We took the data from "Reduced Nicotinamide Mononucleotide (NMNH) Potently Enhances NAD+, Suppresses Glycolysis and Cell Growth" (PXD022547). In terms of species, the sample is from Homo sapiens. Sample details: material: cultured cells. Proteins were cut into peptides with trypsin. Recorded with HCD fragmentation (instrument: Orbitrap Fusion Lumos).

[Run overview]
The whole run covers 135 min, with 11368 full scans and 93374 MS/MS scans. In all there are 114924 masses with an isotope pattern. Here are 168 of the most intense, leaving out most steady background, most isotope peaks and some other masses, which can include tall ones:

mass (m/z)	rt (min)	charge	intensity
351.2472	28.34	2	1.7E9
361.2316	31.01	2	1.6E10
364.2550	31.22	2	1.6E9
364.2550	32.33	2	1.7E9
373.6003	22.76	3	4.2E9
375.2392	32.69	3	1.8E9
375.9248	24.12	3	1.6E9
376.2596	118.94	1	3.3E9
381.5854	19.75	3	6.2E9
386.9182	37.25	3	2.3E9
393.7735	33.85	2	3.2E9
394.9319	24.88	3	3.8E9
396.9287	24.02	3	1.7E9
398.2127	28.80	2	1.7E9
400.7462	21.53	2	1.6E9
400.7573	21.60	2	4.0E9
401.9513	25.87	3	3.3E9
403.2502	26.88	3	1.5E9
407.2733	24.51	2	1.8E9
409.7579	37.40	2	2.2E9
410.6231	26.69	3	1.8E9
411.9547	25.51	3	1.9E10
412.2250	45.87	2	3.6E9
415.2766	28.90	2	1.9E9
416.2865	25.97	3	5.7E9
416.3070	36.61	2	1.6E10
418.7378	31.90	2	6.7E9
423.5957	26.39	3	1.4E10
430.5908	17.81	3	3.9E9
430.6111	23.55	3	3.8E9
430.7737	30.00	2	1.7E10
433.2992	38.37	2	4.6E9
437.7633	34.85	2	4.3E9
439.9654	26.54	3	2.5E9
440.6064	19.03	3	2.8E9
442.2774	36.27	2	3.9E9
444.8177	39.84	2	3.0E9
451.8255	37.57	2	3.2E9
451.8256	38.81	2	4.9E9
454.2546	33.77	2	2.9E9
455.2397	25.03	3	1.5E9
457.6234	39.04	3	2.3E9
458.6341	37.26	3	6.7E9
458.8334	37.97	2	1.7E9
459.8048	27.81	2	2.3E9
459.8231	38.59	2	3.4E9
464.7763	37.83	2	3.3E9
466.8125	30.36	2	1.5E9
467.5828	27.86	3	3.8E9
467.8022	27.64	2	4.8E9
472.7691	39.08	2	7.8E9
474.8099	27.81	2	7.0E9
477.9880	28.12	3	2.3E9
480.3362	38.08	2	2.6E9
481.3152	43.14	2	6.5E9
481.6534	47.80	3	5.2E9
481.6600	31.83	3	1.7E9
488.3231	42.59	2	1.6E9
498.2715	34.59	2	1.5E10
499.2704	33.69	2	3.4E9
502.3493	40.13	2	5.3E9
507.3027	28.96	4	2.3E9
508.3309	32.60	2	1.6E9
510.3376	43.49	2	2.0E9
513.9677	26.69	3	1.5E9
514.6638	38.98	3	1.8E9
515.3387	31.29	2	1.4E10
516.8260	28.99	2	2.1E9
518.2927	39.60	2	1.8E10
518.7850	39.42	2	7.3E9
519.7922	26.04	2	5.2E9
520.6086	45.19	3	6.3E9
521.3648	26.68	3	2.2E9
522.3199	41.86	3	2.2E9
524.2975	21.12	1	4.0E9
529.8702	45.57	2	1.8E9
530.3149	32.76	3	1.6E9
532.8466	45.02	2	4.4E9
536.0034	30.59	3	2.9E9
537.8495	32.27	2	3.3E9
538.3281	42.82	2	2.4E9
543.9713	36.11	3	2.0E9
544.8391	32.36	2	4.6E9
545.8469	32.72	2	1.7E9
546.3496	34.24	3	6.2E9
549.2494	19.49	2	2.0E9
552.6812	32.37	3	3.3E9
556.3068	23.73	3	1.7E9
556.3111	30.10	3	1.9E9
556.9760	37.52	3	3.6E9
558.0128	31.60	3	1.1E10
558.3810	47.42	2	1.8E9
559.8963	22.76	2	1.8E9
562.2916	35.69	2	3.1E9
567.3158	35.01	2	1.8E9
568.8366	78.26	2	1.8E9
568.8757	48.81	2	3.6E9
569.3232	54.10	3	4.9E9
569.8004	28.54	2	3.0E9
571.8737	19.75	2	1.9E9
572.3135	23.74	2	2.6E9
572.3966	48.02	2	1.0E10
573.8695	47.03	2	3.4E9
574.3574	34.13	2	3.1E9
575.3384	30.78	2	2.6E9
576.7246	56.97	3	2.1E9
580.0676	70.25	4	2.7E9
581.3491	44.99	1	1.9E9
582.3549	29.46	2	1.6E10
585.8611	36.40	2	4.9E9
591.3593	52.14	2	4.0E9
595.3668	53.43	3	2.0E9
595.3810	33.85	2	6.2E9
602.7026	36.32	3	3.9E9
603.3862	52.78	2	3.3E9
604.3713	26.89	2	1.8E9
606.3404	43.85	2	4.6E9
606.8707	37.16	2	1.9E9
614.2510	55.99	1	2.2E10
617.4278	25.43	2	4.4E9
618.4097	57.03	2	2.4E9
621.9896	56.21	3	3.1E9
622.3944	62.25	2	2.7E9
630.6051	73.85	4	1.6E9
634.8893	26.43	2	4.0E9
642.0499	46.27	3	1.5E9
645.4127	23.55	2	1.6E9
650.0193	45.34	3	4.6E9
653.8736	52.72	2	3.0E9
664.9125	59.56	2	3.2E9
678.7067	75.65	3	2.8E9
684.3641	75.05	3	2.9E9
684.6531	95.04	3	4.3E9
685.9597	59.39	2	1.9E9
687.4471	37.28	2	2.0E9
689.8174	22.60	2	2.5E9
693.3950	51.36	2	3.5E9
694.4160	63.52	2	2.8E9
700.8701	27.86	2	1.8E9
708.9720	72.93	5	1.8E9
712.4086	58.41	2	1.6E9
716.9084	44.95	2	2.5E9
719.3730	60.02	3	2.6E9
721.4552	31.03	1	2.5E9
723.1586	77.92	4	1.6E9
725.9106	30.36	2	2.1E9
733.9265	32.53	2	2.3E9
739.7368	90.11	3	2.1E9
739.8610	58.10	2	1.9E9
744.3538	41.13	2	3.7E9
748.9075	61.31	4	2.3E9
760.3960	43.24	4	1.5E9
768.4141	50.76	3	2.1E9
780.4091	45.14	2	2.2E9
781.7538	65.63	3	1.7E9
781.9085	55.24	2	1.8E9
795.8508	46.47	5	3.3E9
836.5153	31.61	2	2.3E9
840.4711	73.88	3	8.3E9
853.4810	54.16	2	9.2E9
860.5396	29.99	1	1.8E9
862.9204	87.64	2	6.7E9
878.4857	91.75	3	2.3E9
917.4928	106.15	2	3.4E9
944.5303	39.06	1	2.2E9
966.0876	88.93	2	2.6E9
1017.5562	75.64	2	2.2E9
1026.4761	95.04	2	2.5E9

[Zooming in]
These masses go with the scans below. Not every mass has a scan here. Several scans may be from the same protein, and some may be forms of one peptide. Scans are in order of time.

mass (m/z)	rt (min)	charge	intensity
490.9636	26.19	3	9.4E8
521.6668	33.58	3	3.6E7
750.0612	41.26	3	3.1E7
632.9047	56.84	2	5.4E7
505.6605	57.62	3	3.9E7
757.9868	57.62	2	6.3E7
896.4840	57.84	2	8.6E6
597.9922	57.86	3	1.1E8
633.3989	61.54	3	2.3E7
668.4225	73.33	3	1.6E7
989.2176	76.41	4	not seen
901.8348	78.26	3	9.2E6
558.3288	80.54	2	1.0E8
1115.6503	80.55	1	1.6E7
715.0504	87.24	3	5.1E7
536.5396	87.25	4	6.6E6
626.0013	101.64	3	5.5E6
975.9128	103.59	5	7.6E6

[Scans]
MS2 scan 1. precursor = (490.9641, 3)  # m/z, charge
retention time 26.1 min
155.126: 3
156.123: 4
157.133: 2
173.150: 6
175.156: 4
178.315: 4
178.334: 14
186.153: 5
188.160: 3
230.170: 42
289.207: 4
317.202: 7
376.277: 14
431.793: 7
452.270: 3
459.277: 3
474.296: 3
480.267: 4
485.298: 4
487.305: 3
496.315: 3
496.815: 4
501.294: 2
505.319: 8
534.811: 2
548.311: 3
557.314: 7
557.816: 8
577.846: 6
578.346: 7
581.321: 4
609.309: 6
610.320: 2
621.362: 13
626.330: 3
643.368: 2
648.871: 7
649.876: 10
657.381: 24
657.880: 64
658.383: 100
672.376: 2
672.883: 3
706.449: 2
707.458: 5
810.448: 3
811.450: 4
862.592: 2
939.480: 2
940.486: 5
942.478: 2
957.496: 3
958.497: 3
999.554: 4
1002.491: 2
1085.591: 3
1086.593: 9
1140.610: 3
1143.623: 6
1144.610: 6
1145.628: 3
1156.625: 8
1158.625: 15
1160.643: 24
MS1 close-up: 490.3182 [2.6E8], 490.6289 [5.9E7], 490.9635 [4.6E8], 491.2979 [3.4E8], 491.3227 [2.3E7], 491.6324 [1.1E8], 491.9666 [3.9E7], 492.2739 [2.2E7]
Peak annotations: y1 (376.277), y2 (505.319), y3++ (431.793), b5 (609.309), b7++ (548.311), y2-H2O (487.305), a5 (581.321), intact tag (230.170)
Candidate sequences: {"RDLSHK(tmt)EK(tmt)": 0.65, "anything else": 0.35}
Protein: PHD finger protein 10 (PHF10, Q8WUB8), if the peptide is right

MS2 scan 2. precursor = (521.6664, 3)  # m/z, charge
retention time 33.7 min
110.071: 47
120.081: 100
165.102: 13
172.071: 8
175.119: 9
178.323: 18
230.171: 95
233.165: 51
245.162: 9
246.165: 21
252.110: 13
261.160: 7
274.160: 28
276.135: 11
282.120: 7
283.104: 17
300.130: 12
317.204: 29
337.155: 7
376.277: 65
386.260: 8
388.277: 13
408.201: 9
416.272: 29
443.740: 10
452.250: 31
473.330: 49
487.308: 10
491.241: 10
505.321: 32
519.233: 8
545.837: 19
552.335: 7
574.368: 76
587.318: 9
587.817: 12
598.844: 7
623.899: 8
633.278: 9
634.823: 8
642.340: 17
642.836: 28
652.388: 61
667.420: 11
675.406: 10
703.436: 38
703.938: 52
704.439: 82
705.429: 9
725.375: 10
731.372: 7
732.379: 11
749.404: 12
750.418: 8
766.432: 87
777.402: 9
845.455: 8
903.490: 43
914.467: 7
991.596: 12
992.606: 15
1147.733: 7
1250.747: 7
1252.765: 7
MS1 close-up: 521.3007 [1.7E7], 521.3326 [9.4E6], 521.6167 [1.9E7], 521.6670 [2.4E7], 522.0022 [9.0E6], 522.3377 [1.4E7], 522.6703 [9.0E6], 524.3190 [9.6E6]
Peak annotations: y1 (376.277), y2 (473.330), y6 (1147.733), y6++ (574.368), y7++ (623.899), b1 (317.204), b2 (416.272), b6++ (545.837), b4-H2O (552.335), a2 (388.277), internal PGYK(tmt) (675.406), intact tag (230.171)
Candidate sequences: {"(tmt)-SVPGYK(tmt)PK(tmt)": 0.90}
Protein: PHD finger protein 10 (PHF10, Q8WUB8)

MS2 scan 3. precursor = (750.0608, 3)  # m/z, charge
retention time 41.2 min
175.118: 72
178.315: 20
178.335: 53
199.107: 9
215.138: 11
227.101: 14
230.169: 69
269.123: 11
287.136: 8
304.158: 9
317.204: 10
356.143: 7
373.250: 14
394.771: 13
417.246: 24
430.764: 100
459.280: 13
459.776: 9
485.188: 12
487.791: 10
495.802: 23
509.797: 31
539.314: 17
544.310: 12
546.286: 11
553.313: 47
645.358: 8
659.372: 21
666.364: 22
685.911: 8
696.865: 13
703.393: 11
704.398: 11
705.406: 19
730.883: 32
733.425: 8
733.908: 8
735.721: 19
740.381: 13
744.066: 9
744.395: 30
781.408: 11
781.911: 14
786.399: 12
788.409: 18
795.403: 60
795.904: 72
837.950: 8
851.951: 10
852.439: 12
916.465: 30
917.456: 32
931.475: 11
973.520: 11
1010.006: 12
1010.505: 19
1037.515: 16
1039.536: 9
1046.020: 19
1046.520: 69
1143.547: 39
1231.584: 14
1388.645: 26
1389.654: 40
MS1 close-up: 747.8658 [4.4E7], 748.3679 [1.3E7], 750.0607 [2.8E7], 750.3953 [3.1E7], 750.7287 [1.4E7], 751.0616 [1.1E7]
Peak annotations: y1 (175.118), y2 (304.158), y3 (417.246), y4 (546.286), y5 (659.372), y6 (788.409), y7 (917.456), y9 (1143.547), y12 (1388.645), b1 (317.204), b3++ (373.250), b4++ (430.764), b5++ (459.280), b6++ (509.797), b7++ (553.313), b9++ (666.364), b10++ (730.883), b11++ (795.403), b12++ (851.951), b13++ (916.465), b15++ (1037.515), y2-NH3 (287.136), b7-H2O++ (544.310), b11-H2O++ (786.399), precursor-H2O+++ (744.066), precursor-NH3+++ (744.395), internal PE-CO (199.107), internal PE (227.101), internal PEE (356.143), internal PEEE (485.188), intact tag (230.169), b11++ isotope (795.904), y12 isotope (1389.654)
Candidate sequences: {"(tmt)-SAK(tmt)DGTSPEEEIEIER": 0.99}
Protein: ESF1 homolog (ESF1, Q9H501)

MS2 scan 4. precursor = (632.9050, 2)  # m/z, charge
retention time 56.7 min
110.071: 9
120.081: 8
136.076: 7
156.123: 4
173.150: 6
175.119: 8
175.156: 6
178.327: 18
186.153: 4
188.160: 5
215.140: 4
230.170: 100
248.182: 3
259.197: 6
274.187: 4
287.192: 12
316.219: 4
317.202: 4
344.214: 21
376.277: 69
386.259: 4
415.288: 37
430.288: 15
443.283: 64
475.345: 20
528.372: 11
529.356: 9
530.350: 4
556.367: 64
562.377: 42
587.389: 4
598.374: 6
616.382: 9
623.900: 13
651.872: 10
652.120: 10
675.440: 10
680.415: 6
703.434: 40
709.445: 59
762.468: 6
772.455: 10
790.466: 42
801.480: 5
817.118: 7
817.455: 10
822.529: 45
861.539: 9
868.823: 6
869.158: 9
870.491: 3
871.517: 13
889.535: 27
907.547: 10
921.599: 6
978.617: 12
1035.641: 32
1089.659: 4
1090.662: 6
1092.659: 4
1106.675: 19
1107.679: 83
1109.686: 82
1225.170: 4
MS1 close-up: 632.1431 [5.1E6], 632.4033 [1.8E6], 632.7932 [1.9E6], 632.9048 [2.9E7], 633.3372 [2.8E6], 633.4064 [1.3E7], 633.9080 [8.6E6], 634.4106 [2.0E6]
Peak annotations: y1 (376.277), y2 (475.345), y3 (562.377), y4 (709.445), y5 (822.529), y6 (921.599), y7 (978.617), b1 (287.192), b2 (344.214), b3 (443.283), b4 (556.367), b5 (703.434), b6 (790.466), b7 (889.535), b6-H2O (772.455), b7-H2O (871.517), a1 (259.197), a2 (316.219), a3 (415.288), a4 (528.372), a5 (675.440), a6 (762.468), a7 (861.539), precursor-H2O++ (623.900), imm. F (120.081), intact tag (230.170)
Candidate sequences: {"(tmt)-GGVIFSVK(tmt)": 0.99}
Protein: ESF1 homolog (ESF1, Q9H501)

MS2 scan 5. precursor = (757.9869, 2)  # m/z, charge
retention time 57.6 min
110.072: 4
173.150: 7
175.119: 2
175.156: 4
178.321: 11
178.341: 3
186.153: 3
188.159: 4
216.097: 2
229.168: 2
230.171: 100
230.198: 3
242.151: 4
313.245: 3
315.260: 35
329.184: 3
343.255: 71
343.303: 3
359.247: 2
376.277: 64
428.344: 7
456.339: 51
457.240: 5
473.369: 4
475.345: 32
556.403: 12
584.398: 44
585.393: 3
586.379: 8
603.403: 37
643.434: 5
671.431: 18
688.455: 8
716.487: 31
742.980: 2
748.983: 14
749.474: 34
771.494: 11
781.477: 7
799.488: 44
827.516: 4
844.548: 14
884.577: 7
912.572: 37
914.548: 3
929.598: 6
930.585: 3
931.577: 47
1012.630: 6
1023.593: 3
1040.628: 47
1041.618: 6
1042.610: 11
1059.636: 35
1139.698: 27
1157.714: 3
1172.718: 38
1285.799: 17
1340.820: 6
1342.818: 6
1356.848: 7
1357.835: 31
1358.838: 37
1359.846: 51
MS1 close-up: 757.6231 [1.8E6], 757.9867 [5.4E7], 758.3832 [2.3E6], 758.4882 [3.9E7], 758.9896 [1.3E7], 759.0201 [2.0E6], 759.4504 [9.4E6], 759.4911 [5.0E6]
Peak annotations: y1 (376.277), y2 (475.345), y3 (603.403), y4 (716.487), y5 (844.548), y6 (931.577), y7 (1059.636), y8 (1172.718), b1 (343.255), b2 (456.339), b3 (584.398), b4 (671.431), b5 (799.488), b6 (912.572), b7 (1040.628), b8 (1139.698), y1-NH3 (359.247), y3-H2O (585.393), y3-NH3 (586.379), y5-NH3 (827.516), y6-NH3 (914.548), y7-H2O (1041.618), y7-NH3 (1042.610), b5-H2O (781.477), a1 (315.260), a2 (428.344), a3 (556.403), a4 (643.434), a5 (771.494), a6 (884.577), a7 (1012.630), precursor-H2O++ (748.983), precursor-NH3++ (749.474), internal QS (216.097), internal LQ (242.151), internal LQS (329.184), internal LQSQ (457.240), intact tag (230.171)
Candidate sequences: {"(tmt)-LLQSQLQVK(tmt)": 0.99}
Protein: Splicing factor 45 (RBM17, Q96I25)

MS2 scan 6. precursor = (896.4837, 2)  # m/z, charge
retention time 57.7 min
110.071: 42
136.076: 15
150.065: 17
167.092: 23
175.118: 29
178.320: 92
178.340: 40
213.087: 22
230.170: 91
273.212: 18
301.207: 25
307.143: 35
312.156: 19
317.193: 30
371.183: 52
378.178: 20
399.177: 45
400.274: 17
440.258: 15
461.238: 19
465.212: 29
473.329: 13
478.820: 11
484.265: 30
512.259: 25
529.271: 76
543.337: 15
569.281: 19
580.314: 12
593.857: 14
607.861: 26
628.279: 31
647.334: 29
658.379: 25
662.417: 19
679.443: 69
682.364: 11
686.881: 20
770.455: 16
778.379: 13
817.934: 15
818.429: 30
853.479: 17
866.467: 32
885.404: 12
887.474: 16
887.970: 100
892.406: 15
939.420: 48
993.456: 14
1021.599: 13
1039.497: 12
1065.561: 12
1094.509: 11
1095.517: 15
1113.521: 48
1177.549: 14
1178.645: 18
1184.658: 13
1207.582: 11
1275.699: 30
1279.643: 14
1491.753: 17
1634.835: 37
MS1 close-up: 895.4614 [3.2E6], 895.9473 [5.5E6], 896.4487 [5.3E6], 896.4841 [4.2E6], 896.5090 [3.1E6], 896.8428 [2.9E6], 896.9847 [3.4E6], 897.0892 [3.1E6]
Peak annotations: y1 (175.118), y3 (679.443), y6 (1021.599), y7 (1184.658), y9 (1491.753), b1 (301.207), b2 (461.238), b5 (885.404), b7 (1113.521), y3-NH3 (662.417), b7-H2O (1095.517), a1 (273.212), a3 (580.314), precursor-H2O++ (887.474), precursor-NH3++ (887.970), imm. Y (136.076), intact tag (230.170)
Candidate sequences: {"(tmt)-AC(cam)FYNLDK(tmt)FR": 0.99}
Protein: Splicing factor 45 (RBM17, Q96I25)

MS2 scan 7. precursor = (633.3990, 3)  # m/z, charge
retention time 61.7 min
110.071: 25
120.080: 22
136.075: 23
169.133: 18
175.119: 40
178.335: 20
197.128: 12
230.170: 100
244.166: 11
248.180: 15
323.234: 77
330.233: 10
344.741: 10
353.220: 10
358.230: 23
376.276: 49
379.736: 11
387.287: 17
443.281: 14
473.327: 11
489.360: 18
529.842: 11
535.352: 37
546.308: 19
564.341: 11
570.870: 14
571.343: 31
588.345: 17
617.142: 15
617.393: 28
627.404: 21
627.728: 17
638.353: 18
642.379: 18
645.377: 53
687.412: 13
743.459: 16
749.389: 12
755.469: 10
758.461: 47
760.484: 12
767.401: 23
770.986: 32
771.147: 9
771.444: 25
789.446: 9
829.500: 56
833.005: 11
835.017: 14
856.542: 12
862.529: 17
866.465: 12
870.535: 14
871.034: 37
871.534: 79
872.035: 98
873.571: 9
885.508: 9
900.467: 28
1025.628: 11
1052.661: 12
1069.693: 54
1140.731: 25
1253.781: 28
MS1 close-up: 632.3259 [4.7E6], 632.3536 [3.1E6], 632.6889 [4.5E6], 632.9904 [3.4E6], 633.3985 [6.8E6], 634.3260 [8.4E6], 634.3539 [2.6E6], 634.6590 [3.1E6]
Peak annotations: y1 (175.119), y3++ (323.234), y4 (760.484), y5 (873.571), y7 (1069.693), y7++ (535.352), y8 (1140.731), y8++ (570.870), y9++ (627.404), y12++ (770.986), b1 (358.230), b3 (546.308), b4 (645.377), b5 (758.461), b6 (829.500), b8 (1025.628), y4-NH3 (743.459), y5-NH3 (856.542), y7-NH3 (1052.661), a1 (330.233), precursor-NH3+++ (627.728), intact tag (230.170)
Candidate sequences: {"(tmt)-QSTVLAPVIDLK(tmt)R": 0.99}
Protein: Splicing factor 45 (RBM17, Q96I25)

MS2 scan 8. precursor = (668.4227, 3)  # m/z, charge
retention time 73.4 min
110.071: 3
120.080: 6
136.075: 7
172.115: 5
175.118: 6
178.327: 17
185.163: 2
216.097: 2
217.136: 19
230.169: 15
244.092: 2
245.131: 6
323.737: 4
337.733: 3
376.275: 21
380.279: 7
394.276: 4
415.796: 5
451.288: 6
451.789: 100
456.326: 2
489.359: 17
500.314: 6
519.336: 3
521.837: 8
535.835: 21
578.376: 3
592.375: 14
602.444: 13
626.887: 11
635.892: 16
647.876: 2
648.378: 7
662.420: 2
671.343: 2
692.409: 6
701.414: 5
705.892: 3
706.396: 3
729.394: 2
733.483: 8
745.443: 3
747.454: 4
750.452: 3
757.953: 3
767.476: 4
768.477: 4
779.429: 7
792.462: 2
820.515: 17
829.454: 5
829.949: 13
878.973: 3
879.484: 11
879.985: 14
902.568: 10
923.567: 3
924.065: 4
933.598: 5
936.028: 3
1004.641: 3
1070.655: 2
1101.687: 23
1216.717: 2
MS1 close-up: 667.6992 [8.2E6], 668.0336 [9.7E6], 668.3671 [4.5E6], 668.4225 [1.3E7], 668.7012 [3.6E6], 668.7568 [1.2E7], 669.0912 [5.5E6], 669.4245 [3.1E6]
Peak annotations: y1 (376.275), y2 (489.359), y3 (602.444), y4 (733.483), y5 (820.515), y6 (933.598), y7 (1004.641), y8 (1101.687), y9 (1216.717), b2++ (337.733), b3++ (394.276), b4 (902.568), b4++ (451.789), b5++ (500.314), b6 (1070.655), b6++ (535.835), b7++ (592.375), b8++ (635.892), b9++ (701.414), b10++ (757.953), b8-H2O++ (626.887), b9-H2O++ (692.409), precursor-H2O+++ (662.420), internal ML-CO (217.136), internal ML (245.131), intact tag (230.169)
Candidate sequences: {"(tmt)-K(tmt)SIDPALSMLIK(tmt)": 0.99}
Protein: ESF1 homolog (ESF1, Q9H501)

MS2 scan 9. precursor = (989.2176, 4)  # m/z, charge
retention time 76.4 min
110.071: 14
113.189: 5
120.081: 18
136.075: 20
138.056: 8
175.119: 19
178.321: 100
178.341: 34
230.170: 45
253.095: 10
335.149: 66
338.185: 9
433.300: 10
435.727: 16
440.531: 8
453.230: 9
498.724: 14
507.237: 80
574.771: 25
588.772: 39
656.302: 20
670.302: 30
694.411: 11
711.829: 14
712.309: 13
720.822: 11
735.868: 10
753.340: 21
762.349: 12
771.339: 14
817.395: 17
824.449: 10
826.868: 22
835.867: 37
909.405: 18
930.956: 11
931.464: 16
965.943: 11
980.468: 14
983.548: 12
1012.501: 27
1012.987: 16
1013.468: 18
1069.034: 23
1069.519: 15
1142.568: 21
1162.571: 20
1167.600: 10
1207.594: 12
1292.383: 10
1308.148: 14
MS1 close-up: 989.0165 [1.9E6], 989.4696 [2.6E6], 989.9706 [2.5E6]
Peak annotations: y1 (175.119), y2 (335.149), y6 (753.340), y8 (1167.600), y11++ (735.868), y12++ (817.395), y14++ (930.956), y15++ (1012.501), y16++ (1069.034), y17++ (1142.568), y20++ (1308.148), b6 (1013.468), b6++ (507.237), b7++ (588.772), b8++ (670.302), b9++ (720.822), b10++ (771.339), b11++ (835.867), b12++ (909.405), b13++ (965.943), b6-NH3++ (498.724), b9-H2O++ (711.829), b9-NH3++ (712.309), b10-H2O++ (762.349), b11-H2O++ (826.868), internal HD (253.095), imm. H (110.071), imm. F (120.081), imm. Y (136.075), intact tag (230.170), y14++ isotope (931.464)
Candidate sequences: {"NEK(tmt)C(cam)HDYYTTEFLYNLYSSEGK(tmt)GVFDC(cam)R": 0.99}
Protein: ATP-dependent 6-phosphofructokinase, liver type (PFKL, P17858)

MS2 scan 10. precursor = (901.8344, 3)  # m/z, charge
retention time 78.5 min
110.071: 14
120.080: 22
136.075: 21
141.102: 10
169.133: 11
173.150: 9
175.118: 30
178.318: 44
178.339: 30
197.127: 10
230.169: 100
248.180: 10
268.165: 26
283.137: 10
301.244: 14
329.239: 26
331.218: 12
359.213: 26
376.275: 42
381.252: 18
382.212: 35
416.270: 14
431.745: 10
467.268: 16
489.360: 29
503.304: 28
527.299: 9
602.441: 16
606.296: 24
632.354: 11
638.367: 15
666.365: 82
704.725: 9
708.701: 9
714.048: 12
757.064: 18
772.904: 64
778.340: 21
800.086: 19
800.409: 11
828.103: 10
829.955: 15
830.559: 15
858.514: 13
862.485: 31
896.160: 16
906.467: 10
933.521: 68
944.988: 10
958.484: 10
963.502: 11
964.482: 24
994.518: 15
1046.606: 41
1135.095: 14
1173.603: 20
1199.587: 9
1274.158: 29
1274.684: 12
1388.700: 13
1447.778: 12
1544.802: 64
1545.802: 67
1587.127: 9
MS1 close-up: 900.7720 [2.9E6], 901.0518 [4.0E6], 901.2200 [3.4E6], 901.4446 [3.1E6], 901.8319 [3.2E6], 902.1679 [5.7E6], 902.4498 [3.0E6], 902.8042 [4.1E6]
Peak annotations: y1 (175.118), y10 (1544.802), y10++ (772.904), b1 (329.239), b2 (416.270), b3 (503.304), b4 (666.365), b6 (862.485), b7 (933.521), b8 (1046.606), a1 (301.244), a4 (638.367), precursor-NH3+++ (896.160), internal PVA (268.165), internal PGQ (283.137), internal PVAL (381.252), imm. F (120.080), imm. Y (136.075), intact tag (230.169), y10 isotope (1545.802)
Candidate sequences: {"(tmt)-VSSYPVALIPGQFQEYYK(tmt)R": 0.99}
Protein: PHD finger protein 10 (PHF10, Q8WUB8)

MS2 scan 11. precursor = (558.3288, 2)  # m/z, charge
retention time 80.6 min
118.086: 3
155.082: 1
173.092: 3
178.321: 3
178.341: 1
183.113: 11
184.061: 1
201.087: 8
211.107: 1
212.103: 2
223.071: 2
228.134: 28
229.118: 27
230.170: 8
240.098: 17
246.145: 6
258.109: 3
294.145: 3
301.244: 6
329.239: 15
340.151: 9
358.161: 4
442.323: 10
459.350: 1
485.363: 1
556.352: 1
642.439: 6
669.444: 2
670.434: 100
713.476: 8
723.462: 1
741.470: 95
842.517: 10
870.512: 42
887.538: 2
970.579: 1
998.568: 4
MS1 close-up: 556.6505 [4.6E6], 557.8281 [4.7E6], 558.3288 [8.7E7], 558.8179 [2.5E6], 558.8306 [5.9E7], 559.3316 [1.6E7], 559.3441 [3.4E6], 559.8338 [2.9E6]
Peak annotations: y1 (118.086), y2 (246.145), b1 (329.239), b2 (442.323), b4 (670.434), b5 (741.470), b6 (870.512), b7 (998.568), y2-H2O (228.134), y2-NH3 (229.118), y3-NH3 (358.161), b5-H2O (723.462), a1 (301.244), a4 (642.439), a5 (713.476), a6 (842.517), a7 (970.579), internal AE-CO (173.092), internal AE (201.087), internal EQ-H2O (240.098), internal EQ (258.109), intact tag (230.170)
Candidate sequences: {"(tmt)-VLDLAEQV": 0.99}
Protein: Splicing factor 45 (RBM17, Q96I25)

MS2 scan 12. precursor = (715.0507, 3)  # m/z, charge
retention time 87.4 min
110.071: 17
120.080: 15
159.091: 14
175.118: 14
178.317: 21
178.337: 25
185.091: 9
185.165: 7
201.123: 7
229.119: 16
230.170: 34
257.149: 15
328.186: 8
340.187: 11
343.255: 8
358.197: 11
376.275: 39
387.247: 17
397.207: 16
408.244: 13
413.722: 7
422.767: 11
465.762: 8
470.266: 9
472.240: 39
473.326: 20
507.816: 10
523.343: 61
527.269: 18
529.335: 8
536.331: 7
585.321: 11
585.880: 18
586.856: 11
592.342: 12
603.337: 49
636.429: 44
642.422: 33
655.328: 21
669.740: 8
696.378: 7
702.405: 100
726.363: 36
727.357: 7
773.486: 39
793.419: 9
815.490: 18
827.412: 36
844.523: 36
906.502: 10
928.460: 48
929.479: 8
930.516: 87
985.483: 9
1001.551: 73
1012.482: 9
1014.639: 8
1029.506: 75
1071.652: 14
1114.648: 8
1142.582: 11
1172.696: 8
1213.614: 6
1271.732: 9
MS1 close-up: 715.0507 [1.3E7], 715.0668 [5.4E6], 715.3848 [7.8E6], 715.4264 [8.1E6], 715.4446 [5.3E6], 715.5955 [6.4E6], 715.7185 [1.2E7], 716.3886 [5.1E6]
Peak annotations: y1 (175.118), y4 (527.269), y5 (655.328), y6 (726.363), y7 (827.412), y8 (928.460), y9 (1029.506), y10 (1142.582), b1 (343.255), b3 (603.337), b4 (702.405), b5 (815.490), b6 (930.516), b7 (1001.551), y9-NH3 (1012.482), b3-H2O (585.321), internal EV-CO (201.123), internal EV (229.119), internal VID (328.186), imm. H (110.071), intact tag (230.170)
Candidate sequences: {"(tmt)-IMEVIDAITTTAQSHQR": 0.98}
Protein: ATP-dependent 6-phosphofructokinase, liver type (PFKL, P17858)

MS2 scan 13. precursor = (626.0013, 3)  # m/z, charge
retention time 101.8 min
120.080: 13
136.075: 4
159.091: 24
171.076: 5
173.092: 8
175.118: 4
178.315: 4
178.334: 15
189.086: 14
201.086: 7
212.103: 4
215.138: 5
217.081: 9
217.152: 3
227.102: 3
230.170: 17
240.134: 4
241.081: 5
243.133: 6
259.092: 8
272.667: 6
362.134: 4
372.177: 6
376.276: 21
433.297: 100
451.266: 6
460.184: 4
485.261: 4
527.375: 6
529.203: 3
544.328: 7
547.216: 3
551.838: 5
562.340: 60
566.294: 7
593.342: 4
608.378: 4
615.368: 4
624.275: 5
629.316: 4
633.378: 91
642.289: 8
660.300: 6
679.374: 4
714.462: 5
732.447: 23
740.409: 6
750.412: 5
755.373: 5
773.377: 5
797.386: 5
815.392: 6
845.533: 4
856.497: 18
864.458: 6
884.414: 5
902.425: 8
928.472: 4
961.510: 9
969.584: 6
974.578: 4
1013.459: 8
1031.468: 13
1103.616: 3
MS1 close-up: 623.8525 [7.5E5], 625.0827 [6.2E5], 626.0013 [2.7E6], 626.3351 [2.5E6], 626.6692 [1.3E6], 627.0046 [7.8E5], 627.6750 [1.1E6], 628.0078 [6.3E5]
Peak annotations: y1 (376.276), y2 (433.297), y2++ (217.152), y3 (562.340), y4 (633.378), y5 (732.447), y6 (845.533), y7 (974.578), y8 (1103.616), b2 (217.081), b4 (460.184), b5 (547.216), b6 (660.300), b7 (773.377), b8 (902.425), b9 (1031.468), y3-H2O (544.328), y3-H2O++ (272.667), y4-H2O (615.368), b5-H2O (529.203), b6-H2O (642.289), b7-H2O (755.373), b8-H2O (884.414), b9-H2O (1013.459), a2 (189.086), internal AE-CO (173.092), internal AE (201.086), internal LE-CO (215.138), internal EE-H2O (241.081), internal LE (243.133), internal EE (259.092), internal LEE (372.177), internal LLEE (485.261), imm. W (159.091), intact tag (230.170)
Candidate sequences: {"SEWGSLLEELVAEGK(tmt)": 0.99}
Protein: ATP-dependent 6-phosphofructokinase, liver type (PFKL, P17858)

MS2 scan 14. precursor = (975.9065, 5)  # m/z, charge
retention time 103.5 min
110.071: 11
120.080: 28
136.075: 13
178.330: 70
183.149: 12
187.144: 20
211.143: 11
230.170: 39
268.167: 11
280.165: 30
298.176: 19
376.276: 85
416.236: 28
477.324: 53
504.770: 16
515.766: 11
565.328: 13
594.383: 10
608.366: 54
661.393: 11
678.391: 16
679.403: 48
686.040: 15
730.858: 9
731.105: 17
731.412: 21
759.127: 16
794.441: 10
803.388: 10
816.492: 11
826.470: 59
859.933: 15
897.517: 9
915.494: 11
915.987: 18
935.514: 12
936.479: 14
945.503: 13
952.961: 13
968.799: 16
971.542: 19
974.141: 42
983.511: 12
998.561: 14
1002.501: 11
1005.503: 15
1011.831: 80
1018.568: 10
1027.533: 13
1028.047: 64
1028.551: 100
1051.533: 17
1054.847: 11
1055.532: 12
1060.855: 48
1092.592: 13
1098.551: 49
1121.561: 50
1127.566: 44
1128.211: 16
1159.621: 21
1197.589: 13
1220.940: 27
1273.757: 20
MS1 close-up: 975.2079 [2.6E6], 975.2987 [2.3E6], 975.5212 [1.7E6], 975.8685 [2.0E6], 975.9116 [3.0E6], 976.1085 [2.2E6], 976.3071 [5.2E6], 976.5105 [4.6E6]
Peak annotations: y1 (376.276), y2 (477.324), y3 (608.366), y4 (679.403), y5 (826.470), y6 (897.517), y7 (998.561), b2 (416.236), b8++ (515.766), b12++ (803.388), b13++ (859.933), b15++ (952.961), b22+++ (974.141), b23+++ (1011.831), b24+++ (1060.855), b25+++ (1098.551), b26+++ (1127.566), y4-H2O (661.393), internal PL-CO (183.149), internal PL (211.143), internal LSP-H2O (280.165), internal LSP (298.176), imm. H (110.071), imm. F (120.080), imm. Y (136.075), intact tag (230.170)
Candidate sequences: {"(tmt)-AN(deam)SHFATAFYQHLADSK(tmt)NNNDNIFLSPLSISTAFAMTK(tmt)": 0.85, "anything else": 0.15}
Protein: Antithrombin-III (SERPINC1, P41361, Bos taurus), a common contaminant

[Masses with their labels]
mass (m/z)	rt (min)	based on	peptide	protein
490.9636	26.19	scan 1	RDLSHK(tmt)EK(tmt) (uncertain)	PHF10, if the peptide is right
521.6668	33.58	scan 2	(tmt)-SVPGYK(tmt)PK(tmt)	PHF10
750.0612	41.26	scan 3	(tmt)-SAK(tmt)DGTSPEEEIEIER	ESF1
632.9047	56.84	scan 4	(tmt)-GGVIFSVK(tmt)	ESF1
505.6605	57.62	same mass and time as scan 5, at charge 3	(tmt)-LLQSQLQVK(tmt)	RBM17
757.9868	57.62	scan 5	(tmt)-LLQSQLQVK(tmt)	RBM17
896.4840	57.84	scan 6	(tmt)-AC(cam)FYNLDK(tmt)FR	RBM17
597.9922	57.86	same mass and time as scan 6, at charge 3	(tmt)-AC(cam)FYNLDK(tmt)FR	RBM17
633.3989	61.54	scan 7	(tmt)-QSTVLAPVIDLK(tmt)R	RBM17
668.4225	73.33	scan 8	(tmt)-K(tmt)SIDPALSMLIK(tmt)	ESF1
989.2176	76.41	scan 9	NEK(tmt)C(cam)HDYYTTEFLYNLYSSEGK(tmt)GVFDC(cam)R	PFKL
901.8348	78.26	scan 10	(tmt)-VSSYPVALIPGQFQEYYK(tmt)R	PHF10
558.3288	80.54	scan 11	(tmt)-VLDLAEQV	RBM17
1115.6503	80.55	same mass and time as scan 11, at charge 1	(tmt)-VLDLAEQV	RBM17
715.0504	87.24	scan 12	(tmt)-IMEVIDAITTTAQSHQR	PFKL
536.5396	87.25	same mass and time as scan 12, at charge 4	(tmt)-IMEVIDAITTTAQSHQR	PFKL
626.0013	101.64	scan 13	SEWGSLLEELVAEGK(tmt)	PFKL
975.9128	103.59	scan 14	(tmt)-AN(deam)SHFATAFYQHLADSK(tmt)NNNDNIFLSPLSISTAFAMTK(tmt)	SERPINC1 of Bos taurus, a contaminant

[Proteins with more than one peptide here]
- Scans 2 and 10: 2 peptides of PHD finger protein 10 (PHF10, Q8WUB8). These scans cover residues 250-268 and 366-373 of its 498 residues. Scan 1 may belong here too.
- Scans 3, 4 and 8: 3 peptides of ESF1 homolog (ESF1, Q9H501). These scans cover residues 376-383, 688-703 and 822-833 of its 851 residues.
- Scans 5, 6, 7 and 11: 4 peptides of Splicing factor 45 (RBM17, Q96I25). These scans cover residues 25-33, 47-59 and 384-401 of its 401 residues.
- Scans 9, 12 and 13: 3 peptides of ATP-dependent 6-phosphofructokinase, liver type (PFKL, P17858). These scans cover residues 130-144, 185-201 and 627-654 of its 780 residues.